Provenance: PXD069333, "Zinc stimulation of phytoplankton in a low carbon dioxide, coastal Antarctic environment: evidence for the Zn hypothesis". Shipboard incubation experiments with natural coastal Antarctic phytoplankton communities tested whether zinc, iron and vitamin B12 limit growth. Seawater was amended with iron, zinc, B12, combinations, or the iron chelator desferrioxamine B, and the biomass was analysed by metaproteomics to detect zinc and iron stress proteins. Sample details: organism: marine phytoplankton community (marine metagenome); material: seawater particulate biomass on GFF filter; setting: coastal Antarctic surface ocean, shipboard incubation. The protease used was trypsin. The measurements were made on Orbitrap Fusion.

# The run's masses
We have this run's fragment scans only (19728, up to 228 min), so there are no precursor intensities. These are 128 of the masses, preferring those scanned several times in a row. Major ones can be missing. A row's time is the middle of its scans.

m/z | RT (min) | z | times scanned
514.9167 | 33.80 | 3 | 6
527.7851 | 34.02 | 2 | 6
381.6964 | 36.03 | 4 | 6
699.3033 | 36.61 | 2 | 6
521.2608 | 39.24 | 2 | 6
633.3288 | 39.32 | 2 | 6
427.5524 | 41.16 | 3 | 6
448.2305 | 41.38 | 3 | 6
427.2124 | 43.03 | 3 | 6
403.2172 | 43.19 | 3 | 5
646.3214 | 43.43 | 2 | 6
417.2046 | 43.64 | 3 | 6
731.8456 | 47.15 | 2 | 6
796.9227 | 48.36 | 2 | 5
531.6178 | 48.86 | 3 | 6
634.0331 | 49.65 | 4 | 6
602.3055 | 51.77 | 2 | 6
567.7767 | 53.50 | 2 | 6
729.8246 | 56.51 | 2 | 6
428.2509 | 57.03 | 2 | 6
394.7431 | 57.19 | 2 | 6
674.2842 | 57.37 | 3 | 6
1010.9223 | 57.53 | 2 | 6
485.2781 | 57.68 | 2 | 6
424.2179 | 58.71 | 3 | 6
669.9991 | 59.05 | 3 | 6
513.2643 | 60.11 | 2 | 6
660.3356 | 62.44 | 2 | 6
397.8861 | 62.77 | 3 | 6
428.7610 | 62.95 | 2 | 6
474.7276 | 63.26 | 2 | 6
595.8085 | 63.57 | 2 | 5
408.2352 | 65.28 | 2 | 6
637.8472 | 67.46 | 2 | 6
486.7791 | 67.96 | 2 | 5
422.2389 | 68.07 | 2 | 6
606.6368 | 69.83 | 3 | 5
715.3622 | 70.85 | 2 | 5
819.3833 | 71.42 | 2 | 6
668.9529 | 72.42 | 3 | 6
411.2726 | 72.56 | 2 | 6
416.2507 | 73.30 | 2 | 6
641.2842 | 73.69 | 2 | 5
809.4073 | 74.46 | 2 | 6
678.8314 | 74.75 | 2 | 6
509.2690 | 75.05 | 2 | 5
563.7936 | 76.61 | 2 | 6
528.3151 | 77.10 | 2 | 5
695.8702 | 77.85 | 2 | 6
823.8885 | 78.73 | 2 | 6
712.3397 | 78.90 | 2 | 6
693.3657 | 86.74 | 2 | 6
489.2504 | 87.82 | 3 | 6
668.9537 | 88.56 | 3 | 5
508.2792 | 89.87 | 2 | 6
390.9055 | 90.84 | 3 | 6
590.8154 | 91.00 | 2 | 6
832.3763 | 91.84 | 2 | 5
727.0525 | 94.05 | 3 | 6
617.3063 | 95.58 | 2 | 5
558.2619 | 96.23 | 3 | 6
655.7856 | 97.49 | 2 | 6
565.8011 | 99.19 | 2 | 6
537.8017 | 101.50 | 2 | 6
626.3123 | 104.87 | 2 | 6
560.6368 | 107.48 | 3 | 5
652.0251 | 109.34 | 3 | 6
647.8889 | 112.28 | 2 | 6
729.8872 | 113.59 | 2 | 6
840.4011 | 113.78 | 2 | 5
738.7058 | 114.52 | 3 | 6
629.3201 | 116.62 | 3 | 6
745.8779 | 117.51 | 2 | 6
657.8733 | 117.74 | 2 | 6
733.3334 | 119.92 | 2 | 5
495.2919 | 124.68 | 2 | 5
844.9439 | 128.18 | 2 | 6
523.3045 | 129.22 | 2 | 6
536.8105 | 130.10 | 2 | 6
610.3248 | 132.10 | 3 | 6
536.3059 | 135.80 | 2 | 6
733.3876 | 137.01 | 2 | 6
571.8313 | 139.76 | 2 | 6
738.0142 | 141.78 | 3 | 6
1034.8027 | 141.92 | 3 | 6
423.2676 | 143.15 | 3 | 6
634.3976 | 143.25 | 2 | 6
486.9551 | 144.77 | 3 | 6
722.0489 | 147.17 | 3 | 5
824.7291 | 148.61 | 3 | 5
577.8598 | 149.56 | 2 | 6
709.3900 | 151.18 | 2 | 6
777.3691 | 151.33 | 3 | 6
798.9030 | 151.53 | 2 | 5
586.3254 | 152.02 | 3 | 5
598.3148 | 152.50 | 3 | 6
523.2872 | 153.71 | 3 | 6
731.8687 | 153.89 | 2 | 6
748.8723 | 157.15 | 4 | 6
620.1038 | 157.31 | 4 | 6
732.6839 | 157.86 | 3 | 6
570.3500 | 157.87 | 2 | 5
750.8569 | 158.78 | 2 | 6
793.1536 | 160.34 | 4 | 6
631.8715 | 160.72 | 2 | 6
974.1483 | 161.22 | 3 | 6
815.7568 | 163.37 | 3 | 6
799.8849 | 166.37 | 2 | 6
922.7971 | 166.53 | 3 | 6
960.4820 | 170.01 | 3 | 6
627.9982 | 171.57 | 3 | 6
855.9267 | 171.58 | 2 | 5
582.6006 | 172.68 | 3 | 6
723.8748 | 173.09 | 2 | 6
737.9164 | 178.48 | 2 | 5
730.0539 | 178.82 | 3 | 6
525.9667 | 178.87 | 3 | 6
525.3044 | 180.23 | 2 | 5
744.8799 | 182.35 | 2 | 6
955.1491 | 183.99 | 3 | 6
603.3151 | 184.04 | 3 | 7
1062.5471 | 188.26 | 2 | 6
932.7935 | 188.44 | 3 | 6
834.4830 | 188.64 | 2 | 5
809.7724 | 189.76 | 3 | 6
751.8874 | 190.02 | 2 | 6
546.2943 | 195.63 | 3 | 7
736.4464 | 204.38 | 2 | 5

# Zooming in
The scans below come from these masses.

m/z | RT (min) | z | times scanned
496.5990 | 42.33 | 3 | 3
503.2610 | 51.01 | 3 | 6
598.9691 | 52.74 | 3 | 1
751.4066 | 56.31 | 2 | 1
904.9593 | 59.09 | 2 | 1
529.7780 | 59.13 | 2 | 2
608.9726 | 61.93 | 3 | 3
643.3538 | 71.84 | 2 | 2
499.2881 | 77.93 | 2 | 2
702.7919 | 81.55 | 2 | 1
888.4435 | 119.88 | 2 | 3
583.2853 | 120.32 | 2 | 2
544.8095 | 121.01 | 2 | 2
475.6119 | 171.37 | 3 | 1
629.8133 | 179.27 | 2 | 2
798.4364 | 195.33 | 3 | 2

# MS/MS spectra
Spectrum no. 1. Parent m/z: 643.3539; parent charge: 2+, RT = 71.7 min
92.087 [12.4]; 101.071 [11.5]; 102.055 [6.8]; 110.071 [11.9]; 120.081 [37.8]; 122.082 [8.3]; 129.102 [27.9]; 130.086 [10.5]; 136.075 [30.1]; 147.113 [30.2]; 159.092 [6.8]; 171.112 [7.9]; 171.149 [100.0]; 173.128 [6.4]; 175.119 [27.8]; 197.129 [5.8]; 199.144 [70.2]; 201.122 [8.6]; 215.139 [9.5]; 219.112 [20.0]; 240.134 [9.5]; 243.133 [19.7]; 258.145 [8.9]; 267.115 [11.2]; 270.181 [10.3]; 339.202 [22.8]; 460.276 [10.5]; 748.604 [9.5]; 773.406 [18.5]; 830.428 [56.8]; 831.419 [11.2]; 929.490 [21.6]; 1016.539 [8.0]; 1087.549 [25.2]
Proposed peptide: VVASVGPTDAELK [almost certain]
Matched peaks: 147.113 -> y1 +K, 460.276 -> y4 +AEL, 773.406 -> y7 +PTD, 830.428 -> y8 +G, 929.490 -> y9 +V, 1016.539 -> y10 +S, 1087.549 -> y11 +A, 199.144 -> b2 +VV, 270.181 -> b3 +A, 129.102 -> y1-H2O, 130.086 -> y1-NH3, 339.202 -> b4-H2O, 171.149 -> a2, 171.112 -> internal VA, 215.139 -> internal EL-CO, 240.134 -> internal VAS-H2O, 243.133 -> internal EL, 258.145 -> internal VAS, 102.055 -> E immonium

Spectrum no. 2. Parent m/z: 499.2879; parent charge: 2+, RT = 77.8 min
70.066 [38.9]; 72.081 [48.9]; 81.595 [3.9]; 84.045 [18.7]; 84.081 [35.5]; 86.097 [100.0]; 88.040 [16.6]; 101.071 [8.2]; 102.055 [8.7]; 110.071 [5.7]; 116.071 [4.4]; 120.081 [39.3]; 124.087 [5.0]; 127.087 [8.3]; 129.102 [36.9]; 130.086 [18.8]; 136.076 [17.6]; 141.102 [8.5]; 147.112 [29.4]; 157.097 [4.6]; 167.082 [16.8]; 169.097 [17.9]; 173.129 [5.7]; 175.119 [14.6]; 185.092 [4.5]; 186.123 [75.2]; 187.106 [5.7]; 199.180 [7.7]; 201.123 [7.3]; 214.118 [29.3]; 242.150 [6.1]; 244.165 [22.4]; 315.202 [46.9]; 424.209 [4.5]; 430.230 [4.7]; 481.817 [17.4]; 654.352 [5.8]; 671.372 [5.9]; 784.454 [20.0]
Proposed peptide: NVLQLDPAK [highly likely]
Matched peaks: 147.112 -> y1 +K, 315.202 -> y3 +PA, 430.230 -> y4 +D, 671.372 -> y6 +QL, 784.454 -> y7 +L, 214.118 -> b2 +NV, 129.102 -> y1-H2O, 130.086 -> y1-NH3, 201.123 -> y2-NH3, 186.123 -> a2, 141.102 -> internal PA-CO, 169.097 -> internal PA, 242.150 -> internal LQ, 70.066 -> P immonium, 72.081 -> V immonium, 84.045 -> Q-NH3 immonium, 84.081 -> K-NH3 immonium, 86.097 -> L/I immonium, 88.040 -> D immonium, 101.071 -> Q immonium

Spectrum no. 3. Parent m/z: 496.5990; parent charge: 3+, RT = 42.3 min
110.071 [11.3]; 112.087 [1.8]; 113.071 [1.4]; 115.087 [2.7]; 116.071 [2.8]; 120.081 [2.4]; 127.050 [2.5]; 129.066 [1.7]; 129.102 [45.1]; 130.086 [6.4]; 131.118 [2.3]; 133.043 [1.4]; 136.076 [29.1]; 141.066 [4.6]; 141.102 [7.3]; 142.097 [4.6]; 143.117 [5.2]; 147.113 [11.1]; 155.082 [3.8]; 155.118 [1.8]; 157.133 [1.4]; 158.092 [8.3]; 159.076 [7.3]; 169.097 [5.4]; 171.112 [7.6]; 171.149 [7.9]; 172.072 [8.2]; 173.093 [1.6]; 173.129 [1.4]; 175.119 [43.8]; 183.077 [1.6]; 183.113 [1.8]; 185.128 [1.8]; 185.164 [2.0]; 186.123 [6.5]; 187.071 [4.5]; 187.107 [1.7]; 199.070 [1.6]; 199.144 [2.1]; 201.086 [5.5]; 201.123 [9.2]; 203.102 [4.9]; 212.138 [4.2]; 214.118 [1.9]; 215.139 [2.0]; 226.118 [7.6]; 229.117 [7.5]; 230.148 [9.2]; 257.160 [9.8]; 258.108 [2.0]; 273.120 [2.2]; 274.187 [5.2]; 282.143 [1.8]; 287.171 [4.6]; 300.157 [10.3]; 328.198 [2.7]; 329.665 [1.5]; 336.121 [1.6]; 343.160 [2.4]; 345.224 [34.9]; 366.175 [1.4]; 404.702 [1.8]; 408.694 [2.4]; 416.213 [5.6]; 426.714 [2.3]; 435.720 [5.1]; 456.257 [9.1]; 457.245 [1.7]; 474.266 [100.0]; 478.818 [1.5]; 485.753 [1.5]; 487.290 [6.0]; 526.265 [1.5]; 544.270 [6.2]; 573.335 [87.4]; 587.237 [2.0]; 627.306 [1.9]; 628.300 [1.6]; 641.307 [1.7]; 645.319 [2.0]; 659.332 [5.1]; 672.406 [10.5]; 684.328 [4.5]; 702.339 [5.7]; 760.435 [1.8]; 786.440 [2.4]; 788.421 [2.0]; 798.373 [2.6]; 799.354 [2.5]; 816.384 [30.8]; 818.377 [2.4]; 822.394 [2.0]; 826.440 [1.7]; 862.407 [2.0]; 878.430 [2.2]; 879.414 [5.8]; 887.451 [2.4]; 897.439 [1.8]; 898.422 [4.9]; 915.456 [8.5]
Proposed peptide: TKGEAGTGNVVEAVR [highly likely]
Matched peaks: 175.119 -> y1 +R, 274.187 -> y2 +V, 345.224 -> y3 +A, 474.266 -> y4 +E, 573.335 -> y5 +V, 672.406 -> y6 +V, 786.440 -> y7 +N, 230.148 -> b2 +TK, 287.171 -> b3 +G, 416.213 -> b4 +E, 544.270 -> b6 +AG, 645.319 -> b7 +T, 702.339 -> b8 +G, 816.384 -> b9 +N, 408.694 -> b9 2+, 915.456 -> b10 +V, 158.092 -> y1-NH3, 257.160 -> y2-NH3, 328.198 -> y3-NH3, 456.257 -> y4-H2O, 457.245 -> y4-NH3, 826.440 -> y8-NH3, 212.138 -> b2-H2O, 526.265 -> b6-H2O, 627.306 -> b7-H2O, 684.328 -> b8-H2O, 343.160 -> b8-NH3 2+, 798.373 -> b9-H2O, 799.354 -> b9-NH3, 897.439 -> b10-H2O, 898.422 -> b10-NH3, 887.451 -> a10, 129.066 -> internal AG, 141.066 -> internal GT-H2O, 143.117 -> internal AV-CO, 159.076 -> internal GT, 171.112 -> internal AV, 171.149 -> internal VV-CO, 172.072 -> internal GN, 173.093 -> internal EA-CO, 183.077 -> internal EA-H2O, 186.123 -> internal KG, 187.071 -> internal GE, 199.144 -> internal VV, 201.086 -> internal EA, 201.123 -> internal VE-CO, 214.118 -> internal NV, 229.117 -> internal VE, 258.108 -> internal GEA, 273.120 -> internal TGN, 282.143 -> internal VEA-H2O, 300.157 -> internal VEA, 112.087 -> R-NH3 immonium

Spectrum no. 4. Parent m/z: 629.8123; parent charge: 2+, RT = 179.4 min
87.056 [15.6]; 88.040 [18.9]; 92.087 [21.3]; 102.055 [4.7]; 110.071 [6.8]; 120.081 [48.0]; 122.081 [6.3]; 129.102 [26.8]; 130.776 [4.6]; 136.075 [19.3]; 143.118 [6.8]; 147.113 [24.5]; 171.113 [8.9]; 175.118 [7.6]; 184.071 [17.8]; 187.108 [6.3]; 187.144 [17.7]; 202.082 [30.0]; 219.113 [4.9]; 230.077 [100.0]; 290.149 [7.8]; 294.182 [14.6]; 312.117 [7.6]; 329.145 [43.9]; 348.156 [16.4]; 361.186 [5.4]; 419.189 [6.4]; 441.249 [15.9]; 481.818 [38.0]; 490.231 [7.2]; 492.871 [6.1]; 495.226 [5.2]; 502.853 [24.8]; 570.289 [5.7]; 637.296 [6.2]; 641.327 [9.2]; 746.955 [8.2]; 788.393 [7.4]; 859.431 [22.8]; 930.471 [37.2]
Proposed peptide: unassigned

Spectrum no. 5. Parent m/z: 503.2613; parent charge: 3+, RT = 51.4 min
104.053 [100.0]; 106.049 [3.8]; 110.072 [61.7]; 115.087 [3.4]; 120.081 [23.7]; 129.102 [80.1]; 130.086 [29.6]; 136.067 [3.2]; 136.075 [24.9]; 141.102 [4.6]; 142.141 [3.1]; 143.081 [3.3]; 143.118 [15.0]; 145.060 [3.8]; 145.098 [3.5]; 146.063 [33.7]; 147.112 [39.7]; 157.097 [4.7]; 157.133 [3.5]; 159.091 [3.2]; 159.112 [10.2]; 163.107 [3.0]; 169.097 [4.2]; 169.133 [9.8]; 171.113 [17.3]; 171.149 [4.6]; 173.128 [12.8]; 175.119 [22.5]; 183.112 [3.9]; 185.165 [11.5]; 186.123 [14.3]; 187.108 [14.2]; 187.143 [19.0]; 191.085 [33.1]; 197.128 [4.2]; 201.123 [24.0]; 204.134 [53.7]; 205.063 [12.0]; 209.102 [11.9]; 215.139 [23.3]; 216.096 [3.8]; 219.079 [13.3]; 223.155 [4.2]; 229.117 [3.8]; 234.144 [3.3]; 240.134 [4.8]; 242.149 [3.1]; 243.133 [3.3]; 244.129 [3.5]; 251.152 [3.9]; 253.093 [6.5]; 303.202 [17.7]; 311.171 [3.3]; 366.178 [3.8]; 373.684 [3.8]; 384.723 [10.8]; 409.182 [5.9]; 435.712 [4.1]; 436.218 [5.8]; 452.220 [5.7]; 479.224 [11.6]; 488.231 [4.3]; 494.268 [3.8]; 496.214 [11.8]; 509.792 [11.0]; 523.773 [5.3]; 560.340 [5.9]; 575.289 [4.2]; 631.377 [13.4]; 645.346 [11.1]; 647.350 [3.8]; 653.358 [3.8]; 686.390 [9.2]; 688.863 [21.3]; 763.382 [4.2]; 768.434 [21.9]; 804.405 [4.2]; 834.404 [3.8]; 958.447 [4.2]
Proposed peptide: none found

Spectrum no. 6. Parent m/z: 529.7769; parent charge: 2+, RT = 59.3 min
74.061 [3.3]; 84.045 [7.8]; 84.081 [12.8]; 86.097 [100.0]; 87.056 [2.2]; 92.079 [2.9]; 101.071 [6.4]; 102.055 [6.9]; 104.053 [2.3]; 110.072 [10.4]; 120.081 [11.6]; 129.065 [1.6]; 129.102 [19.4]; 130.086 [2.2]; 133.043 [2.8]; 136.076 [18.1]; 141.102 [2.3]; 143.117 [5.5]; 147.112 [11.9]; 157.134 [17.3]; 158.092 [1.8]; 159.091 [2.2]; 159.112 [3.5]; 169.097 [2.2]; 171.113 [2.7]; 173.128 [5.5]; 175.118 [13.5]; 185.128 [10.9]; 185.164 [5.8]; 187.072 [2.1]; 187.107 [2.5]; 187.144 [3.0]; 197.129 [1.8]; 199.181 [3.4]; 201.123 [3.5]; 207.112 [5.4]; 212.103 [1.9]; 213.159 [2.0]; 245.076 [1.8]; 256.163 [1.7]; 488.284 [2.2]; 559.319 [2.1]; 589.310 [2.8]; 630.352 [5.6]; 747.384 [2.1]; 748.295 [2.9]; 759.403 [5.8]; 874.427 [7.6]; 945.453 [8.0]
Proposed peptide: LADEAAELAR [highly likely]
Matched peaks: 175.118 -> y1 +R, 488.284 -> y4 +ELA, 559.319 -> y5 +A, 630.352 -> y6 +A, 759.403 -> y7 +E, 874.427 -> y8 +D, 945.453 -> y9 +A, 185.128 -> b2 +LA, 158.092 -> y1-NH3, 157.134 -> a2, 187.072 -> internal AD, 245.076 -> internal DE, 84.045 -> E-H2O immonium, 86.097 -> L/I immonium, 102.055 -> E immonium

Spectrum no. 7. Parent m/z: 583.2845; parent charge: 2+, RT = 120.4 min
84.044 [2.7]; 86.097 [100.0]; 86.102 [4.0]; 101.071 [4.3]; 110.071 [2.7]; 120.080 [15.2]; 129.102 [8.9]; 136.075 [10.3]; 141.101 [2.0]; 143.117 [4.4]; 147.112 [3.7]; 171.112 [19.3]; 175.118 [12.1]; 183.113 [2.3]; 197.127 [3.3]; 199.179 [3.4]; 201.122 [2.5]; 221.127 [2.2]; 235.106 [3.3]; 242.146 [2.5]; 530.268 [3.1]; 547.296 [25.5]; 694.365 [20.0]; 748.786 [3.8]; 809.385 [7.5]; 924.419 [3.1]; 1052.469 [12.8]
Proposed peptide: IGADDFPQFR [almost certain]
Matched peaks: 175.118 -> y1 +R, 547.296 -> y4 +PQF, 694.365 -> y5 +F, 809.385 -> y6 +D, 924.419 -> y7 +D, 1052.469 -> y9 +GA, 171.112 -> b2 +IG, 242.146 -> b3 +A, 530.268 -> y4-NH3, 143.117 -> a2, 84.044 -> Q-NH3 immonium, 86.097 -> L/I immonium, 101.071 -> Q immonium, 120.080 -> F immonium

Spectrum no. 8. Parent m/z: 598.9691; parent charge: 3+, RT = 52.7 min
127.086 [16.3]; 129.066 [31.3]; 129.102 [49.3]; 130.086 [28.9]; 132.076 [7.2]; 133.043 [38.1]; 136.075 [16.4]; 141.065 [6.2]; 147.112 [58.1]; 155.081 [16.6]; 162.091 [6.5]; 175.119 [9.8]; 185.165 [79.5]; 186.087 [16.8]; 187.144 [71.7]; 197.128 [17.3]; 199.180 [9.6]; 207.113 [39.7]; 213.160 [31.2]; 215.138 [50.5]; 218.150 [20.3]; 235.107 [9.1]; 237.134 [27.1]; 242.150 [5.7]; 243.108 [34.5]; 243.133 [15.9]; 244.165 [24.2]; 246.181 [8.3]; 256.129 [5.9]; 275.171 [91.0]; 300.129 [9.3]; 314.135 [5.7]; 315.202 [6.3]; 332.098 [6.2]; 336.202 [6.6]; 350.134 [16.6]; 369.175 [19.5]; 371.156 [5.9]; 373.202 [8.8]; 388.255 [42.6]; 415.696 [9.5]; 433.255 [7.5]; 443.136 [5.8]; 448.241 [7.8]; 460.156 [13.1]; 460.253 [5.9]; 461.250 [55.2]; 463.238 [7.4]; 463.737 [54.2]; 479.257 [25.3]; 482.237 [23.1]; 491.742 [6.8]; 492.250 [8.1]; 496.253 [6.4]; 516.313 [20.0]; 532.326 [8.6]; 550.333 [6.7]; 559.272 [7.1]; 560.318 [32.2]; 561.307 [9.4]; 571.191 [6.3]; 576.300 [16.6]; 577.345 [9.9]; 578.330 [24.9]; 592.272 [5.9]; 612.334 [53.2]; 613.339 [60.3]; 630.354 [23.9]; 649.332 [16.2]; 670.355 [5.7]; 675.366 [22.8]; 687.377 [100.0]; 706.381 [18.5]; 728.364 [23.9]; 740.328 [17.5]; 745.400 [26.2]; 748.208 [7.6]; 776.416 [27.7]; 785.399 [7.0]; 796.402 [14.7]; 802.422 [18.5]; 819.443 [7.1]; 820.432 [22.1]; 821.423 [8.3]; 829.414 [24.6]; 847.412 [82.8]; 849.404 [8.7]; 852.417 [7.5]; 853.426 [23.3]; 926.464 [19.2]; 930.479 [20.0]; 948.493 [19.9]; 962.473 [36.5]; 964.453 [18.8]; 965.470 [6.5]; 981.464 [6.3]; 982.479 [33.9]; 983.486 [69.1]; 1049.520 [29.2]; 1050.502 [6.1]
Proposed peptide: ELVHVQGGQC(+57.02)GNQIGAK [almost certain]
Matched peaks: 147.112 -> y1 +K, 218.150 -> y2 +A, 275.171 -> y3 +G, 388.255 -> y4 +I, 516.313 -> y5 +Q, 630.354 -> y6 +N, 687.377 -> y7 +G, 847.412 -> y8 +C(+57.02), 243.133 -> b2 +EL, 479.257 -> b4 +VH, 578.330 -> b5 +V, 706.381 -> b6 +Q, 820.432 -> b8 +GG, 948.493 -> b9 +Q, 129.102 -> y1-H2O, 130.086 -> y1-NH3, 670.355 -> y7-NH3, 415.696 -> y8-NH3 2+, 461.250 -> b4-H2O, 560.318 -> b5-H2O, 745.400 -> b7-H2O, 373.202 -> b7-H2O 2+, 802.422 -> b8-H2O, 930.479 -> b9-H2O, 215.138 -> a2, 550.333 -> a5, 242.150 -> internal IGA, 243.108 -> internal QGG, 300.129 -> internal GNQ, 336.202 -> internal VHV, 460.156 -> internal QC(+57.02)GN, 133.043 -> C(cam) immonium

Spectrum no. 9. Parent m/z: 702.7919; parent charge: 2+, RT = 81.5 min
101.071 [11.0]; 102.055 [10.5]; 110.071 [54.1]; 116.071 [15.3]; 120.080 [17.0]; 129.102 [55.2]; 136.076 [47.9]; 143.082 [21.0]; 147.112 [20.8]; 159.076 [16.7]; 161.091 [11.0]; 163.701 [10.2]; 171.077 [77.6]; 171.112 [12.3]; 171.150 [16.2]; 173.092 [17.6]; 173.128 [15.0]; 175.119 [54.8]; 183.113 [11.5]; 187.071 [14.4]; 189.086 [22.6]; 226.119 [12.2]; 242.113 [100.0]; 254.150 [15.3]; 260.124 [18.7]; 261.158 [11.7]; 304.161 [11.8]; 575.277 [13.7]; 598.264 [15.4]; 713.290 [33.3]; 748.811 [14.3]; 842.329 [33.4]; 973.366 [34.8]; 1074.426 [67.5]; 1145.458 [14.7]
Proposed peptide: STAATMEDMYER [almost certain]
Matched peaks: 175.119 -> y1 +R, 304.161 -> y2 +E, 598.264 -> y4 +MY, 713.290 -> y5 +D, 842.329 -> y6 +E, 973.366 -> y7 +M, 1074.426 -> y8 +T, 1145.458 -> y9 +A, 189.086 -> b2 +ST, 260.124 -> b3 +A, 171.077 -> b2-H2O, 242.113 -> b3-H2O, 161.091 -> a2, 143.082 -> internal AA, 173.092 -> internal TA, 102.055 -> E immonium, 136.076 -> Y immonium

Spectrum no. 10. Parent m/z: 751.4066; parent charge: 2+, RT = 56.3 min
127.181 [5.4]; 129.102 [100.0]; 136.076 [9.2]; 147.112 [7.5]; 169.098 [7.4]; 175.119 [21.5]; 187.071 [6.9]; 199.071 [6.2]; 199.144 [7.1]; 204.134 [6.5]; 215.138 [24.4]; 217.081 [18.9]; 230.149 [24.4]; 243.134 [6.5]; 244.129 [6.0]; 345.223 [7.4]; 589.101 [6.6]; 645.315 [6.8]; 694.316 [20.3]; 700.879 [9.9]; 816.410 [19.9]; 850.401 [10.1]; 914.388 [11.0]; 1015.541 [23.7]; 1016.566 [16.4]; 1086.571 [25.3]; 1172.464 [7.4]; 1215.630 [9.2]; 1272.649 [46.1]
Proposed peptide: TKGEAGTGNIVEAVR [highly likely]
Matched peaks: 175.119 -> y1 +R, 345.223 -> y3 +AV, 1015.541 -> y10, 1086.571 -> y11 +A, 1215.630 -> y12 +E, 1272.649 -> y13 +G, 700.879 -> y14 2+ +K, 230.149 -> b2 +TK, 645.315 -> b7

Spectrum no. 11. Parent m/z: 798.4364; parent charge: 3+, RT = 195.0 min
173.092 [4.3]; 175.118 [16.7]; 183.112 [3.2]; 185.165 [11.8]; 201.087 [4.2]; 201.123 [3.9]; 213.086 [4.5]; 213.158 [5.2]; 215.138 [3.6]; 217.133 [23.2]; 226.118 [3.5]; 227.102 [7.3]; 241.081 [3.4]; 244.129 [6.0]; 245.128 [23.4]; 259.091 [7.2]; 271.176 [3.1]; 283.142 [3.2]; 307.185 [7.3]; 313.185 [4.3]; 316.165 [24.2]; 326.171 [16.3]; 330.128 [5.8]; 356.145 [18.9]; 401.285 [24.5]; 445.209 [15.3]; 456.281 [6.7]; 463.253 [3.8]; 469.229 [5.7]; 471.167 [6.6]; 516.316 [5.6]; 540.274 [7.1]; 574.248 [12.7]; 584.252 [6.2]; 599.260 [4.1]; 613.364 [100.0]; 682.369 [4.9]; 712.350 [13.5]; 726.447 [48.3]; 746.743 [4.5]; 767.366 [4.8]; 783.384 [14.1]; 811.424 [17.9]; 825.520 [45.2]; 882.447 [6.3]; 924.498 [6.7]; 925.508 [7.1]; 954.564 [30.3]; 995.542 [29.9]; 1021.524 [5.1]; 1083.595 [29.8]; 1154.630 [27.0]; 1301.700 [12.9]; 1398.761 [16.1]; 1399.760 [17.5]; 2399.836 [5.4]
Proposed peptide: LVKDPEEIAPFAEEVLPDLIR [almost certain]
Matched peaks: 175.118 -> y1 +R, 401.285 -> y3 +LI, 516.316 -> y4 +D, 613.364 -> y5 +P, 307.185 -> y5 2+, 726.447 -> y6 +L, 825.520 -> y7 +V, 954.564 -> y8 +E, 1083.595 -> y9 +E, 1154.630 -> y10 +A, 1301.700 -> y11 +F, 1398.761 -> y12 +P, 213.158 -> b2 +LV, 456.281 -> b4 +KD, 682.369 -> b6 +PE, 811.424 -> b7 +E, 924.498 -> b8 +I, 995.542 -> b9 +A, 271.176 -> y2-NH3, 882.447 -> b16-NH3 2+, 185.165 -> a2, 173.092 -> internal AE-CO, 201.087 -> internal AE, 213.086 -> internal DP, 217.133 -> internal PF-CO, 227.102 -> internal PE, 241.081 -> internal EE-H2O, 244.129 -> internal KD, 245.128 -> internal PF, 259.091 -> internal EE, 316.165 -> internal APF, 326.171 -> internal LPD, 330.128 -> internal AEE, 356.145 -> internal PEE, 445.209 -> internal PFAE, 469.229 -> internal PEEI, 471.167 -> internal DPEE, 574.248 -> internal PFAEE, 925.508 -> b8 isotope, 1399.760 -> y12 isotope

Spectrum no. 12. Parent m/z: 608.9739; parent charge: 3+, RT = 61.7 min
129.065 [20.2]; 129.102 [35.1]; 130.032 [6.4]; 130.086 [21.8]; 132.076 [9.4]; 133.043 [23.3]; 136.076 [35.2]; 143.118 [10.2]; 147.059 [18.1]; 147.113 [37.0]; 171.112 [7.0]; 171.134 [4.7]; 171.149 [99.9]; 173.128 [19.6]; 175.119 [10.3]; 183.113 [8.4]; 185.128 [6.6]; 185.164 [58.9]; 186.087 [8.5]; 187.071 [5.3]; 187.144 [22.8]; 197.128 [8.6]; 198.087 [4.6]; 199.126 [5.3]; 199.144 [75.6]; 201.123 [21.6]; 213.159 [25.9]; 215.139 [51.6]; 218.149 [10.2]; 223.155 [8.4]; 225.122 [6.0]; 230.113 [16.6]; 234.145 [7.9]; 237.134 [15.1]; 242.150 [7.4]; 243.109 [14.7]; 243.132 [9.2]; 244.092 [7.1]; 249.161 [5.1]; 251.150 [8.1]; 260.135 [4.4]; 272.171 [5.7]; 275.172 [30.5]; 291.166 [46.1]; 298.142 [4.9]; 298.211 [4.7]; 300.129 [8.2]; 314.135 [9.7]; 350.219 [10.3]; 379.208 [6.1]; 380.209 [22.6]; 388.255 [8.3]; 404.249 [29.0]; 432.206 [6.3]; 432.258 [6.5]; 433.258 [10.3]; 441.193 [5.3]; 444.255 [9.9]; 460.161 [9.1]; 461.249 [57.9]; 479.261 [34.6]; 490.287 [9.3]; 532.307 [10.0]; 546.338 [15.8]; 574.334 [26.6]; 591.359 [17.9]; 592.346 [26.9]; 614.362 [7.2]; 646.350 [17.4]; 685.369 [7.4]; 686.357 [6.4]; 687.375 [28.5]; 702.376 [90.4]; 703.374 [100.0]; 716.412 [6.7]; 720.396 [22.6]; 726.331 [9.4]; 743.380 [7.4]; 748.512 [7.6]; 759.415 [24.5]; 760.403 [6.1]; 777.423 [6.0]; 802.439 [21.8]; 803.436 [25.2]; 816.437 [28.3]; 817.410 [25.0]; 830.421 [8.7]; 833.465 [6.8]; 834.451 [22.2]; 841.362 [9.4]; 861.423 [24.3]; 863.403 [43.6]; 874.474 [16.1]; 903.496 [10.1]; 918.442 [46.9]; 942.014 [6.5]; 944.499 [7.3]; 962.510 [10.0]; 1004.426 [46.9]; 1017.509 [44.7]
Proposed peptide: EIVHIQGGQC(+57.02)GNQIGSK [more likely than not]
Matched peaks: 147.113 -> y1 +K, 234.145 -> y2 +S, 291.166 -> y3 +G, 404.249 -> y4 +I, 532.307 -> y5 +Q, 646.350 -> y6 +N, 703.374 -> y7 +G, 863.403 -> y8 +C(+57.02), 432.206 -> y8 2+, 243.132 -> b2 +EI, 479.261 -> b4 +VH, 592.346 -> b5 +I, 720.396 -> b6 +Q, 777.423 -> b7 +G, 834.451 -> b8 +G, 962.510 -> b9 +Q, 129.102 -> y1-H2O, 130.086 -> y1-NH3, 685.369 -> y7-H2O, 225.122 -> b2-H2O, 461.249 -> b4-H2O, 574.334 -> b5-H2O, 759.415 -> b7-H2O, 760.403 -> b7-NH3, 380.209 -> b7-H2O 2+, 816.437 -> b8-H2O, 817.410 -> b8-NH3, 944.499 -> b9-H2O, 215.139 -> a2, 243.109 -> internal QGG, 300.129 -> internal GNQ, 350.219 -> internal IVH, 379.208 -> internal HIQ, 460.161 -> internal QC(+57.02)GN, 133.043 -> C(cam) immonium

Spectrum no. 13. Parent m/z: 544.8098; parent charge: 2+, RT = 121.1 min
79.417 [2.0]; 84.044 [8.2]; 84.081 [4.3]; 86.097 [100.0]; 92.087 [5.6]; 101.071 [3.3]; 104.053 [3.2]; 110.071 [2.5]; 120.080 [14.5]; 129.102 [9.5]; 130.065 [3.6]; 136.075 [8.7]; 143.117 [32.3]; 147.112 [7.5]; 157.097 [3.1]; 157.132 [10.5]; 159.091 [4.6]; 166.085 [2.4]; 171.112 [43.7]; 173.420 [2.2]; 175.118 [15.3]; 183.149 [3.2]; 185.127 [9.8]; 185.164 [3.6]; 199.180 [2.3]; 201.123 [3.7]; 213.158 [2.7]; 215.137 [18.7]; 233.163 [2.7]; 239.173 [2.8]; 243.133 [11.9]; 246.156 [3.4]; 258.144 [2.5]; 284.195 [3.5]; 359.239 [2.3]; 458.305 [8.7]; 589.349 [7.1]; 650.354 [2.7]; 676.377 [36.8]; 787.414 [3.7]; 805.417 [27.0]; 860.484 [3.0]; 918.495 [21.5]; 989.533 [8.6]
Proposed peptide: VALESMVLAR [almost certain]
Matched peaks: 175.118 -> y1 +R, 246.156 -> y2 +A, 359.239 -> y3 +L, 458.305 -> y4 +V, 589.349 -> y5 +M, 676.377 -> y6 +S, 805.417 -> y7 +E, 918.495 -> y8 +L, 989.533 -> y9 +A, 171.112 -> b2 +VA, 284.195 -> b3 +L, 787.414 -> y7-H2O, 143.117 -> a2, 157.132 -> internal AL-CO, 185.127 -> internal AL, 185.164 -> internal VL-CO, 213.158 -> internal VL, 215.137 -> internal LE-CO, 243.133 -> internal LE, 84.044 -> E-H2O immonium, 86.097 -> L/I immonium, 104.053 -> M immonium

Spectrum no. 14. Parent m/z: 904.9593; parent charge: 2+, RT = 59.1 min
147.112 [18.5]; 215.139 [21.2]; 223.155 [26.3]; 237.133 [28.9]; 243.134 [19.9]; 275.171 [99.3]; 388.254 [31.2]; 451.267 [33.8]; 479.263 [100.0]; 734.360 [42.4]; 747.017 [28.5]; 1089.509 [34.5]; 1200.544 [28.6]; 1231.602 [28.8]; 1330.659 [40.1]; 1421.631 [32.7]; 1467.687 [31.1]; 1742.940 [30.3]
Proposed peptide: EIVHIQGGQC(+57.02)GNQIGAK [highly likely]
Matched peaks: 147.112 -> y1 +K, 275.171 -> y3 +GA, 388.254 -> y4 +I, 1089.509 -> y11, 1330.659 -> y13 +IQ, 1467.687 -> y14 +H, 734.360 -> y14 2+, 243.134 -> b2 +EI, 479.263 -> b4 +VH, 1200.544 -> y12-NH3, 215.139 -> a2, 451.267 -> a4, 237.133 -> internal VH

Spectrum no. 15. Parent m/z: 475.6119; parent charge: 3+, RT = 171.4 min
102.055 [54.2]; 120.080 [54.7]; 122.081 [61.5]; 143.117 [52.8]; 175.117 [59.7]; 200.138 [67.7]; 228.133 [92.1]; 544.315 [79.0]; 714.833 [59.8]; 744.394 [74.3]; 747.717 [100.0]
Proposed peptide: NLGVALLEAGLAQR [highly likely]
Matched peaks: 175.117 -> y1 +R, 544.315 -> y5, 744.394 -> y7 +EA, 228.133 -> b2 +NL, 200.138 -> a2, 102.055 -> E immonium

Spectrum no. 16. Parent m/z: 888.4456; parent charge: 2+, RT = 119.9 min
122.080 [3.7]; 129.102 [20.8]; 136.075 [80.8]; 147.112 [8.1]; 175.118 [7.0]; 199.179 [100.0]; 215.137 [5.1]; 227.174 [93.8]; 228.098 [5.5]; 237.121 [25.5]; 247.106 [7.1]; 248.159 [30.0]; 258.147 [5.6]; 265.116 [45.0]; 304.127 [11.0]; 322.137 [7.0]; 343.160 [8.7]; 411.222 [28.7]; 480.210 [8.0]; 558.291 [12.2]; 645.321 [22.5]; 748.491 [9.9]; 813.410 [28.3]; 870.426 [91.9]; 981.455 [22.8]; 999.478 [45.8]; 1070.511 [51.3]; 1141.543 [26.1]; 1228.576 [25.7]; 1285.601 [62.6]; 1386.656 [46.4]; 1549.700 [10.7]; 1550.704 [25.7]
Proposed peptide: LIYTGSAAEGPASFYTK [almost certain]
Matched peaks: 147.112 -> y1 +K, 248.159 -> y2 +T, 411.222 -> y3 +Y, 558.291 -> y4 +F, 645.321 -> y5 +S, 813.410 -> y7 +PA, 870.426 -> y8 +G, 999.478 -> y9 +E, 1070.511 -> y10 +A, 1141.543 -> y11 +A, 1228.576 -> y12 +S, 1285.601 -> y13 +G, 1386.656 -> y14 +T, 1549.700 -> y15 +Y, 227.174 -> b2 +LI, 129.102 -> y1-H2O, 981.455 -> y9-H2O, 199.179 -> a2, 237.121 -> internal YT-CO, 247.106 -> internal YT-H2O, 265.116 -> internal YT, 304.127 -> internal YTG-H2O, 322.137 -> internal YTG, 136.075 -> Y immonium

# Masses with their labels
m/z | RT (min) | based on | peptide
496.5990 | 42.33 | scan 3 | TKGEAGTGNVVEAVR
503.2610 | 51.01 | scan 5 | no label
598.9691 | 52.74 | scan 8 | ELVHVQGGQC(+57.02)GNQIGAK
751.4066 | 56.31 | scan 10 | TKGEAGTGNIVEAVR
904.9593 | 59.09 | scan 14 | EIVHIQGGQC(+57.02)GNQIGAK
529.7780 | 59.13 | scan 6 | LADEAAELAR
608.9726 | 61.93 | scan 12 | EIVHIQGGQC(+57.02)GNQIGSK (uncertain)
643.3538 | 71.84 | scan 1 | VVASVGPTDAELK
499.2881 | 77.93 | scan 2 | NVLQLDPAK
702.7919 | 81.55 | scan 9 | STAATMEDMYER
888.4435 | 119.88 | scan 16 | LIYTGSAAEGPASFYTK
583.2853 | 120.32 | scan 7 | IGADDFPQFR
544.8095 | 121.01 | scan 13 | VALESMVLAR
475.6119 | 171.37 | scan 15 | NLGVALLEAGLAQR
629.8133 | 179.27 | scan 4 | no label
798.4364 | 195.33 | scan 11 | LVKDPEEIAPFAEEVLPDLIR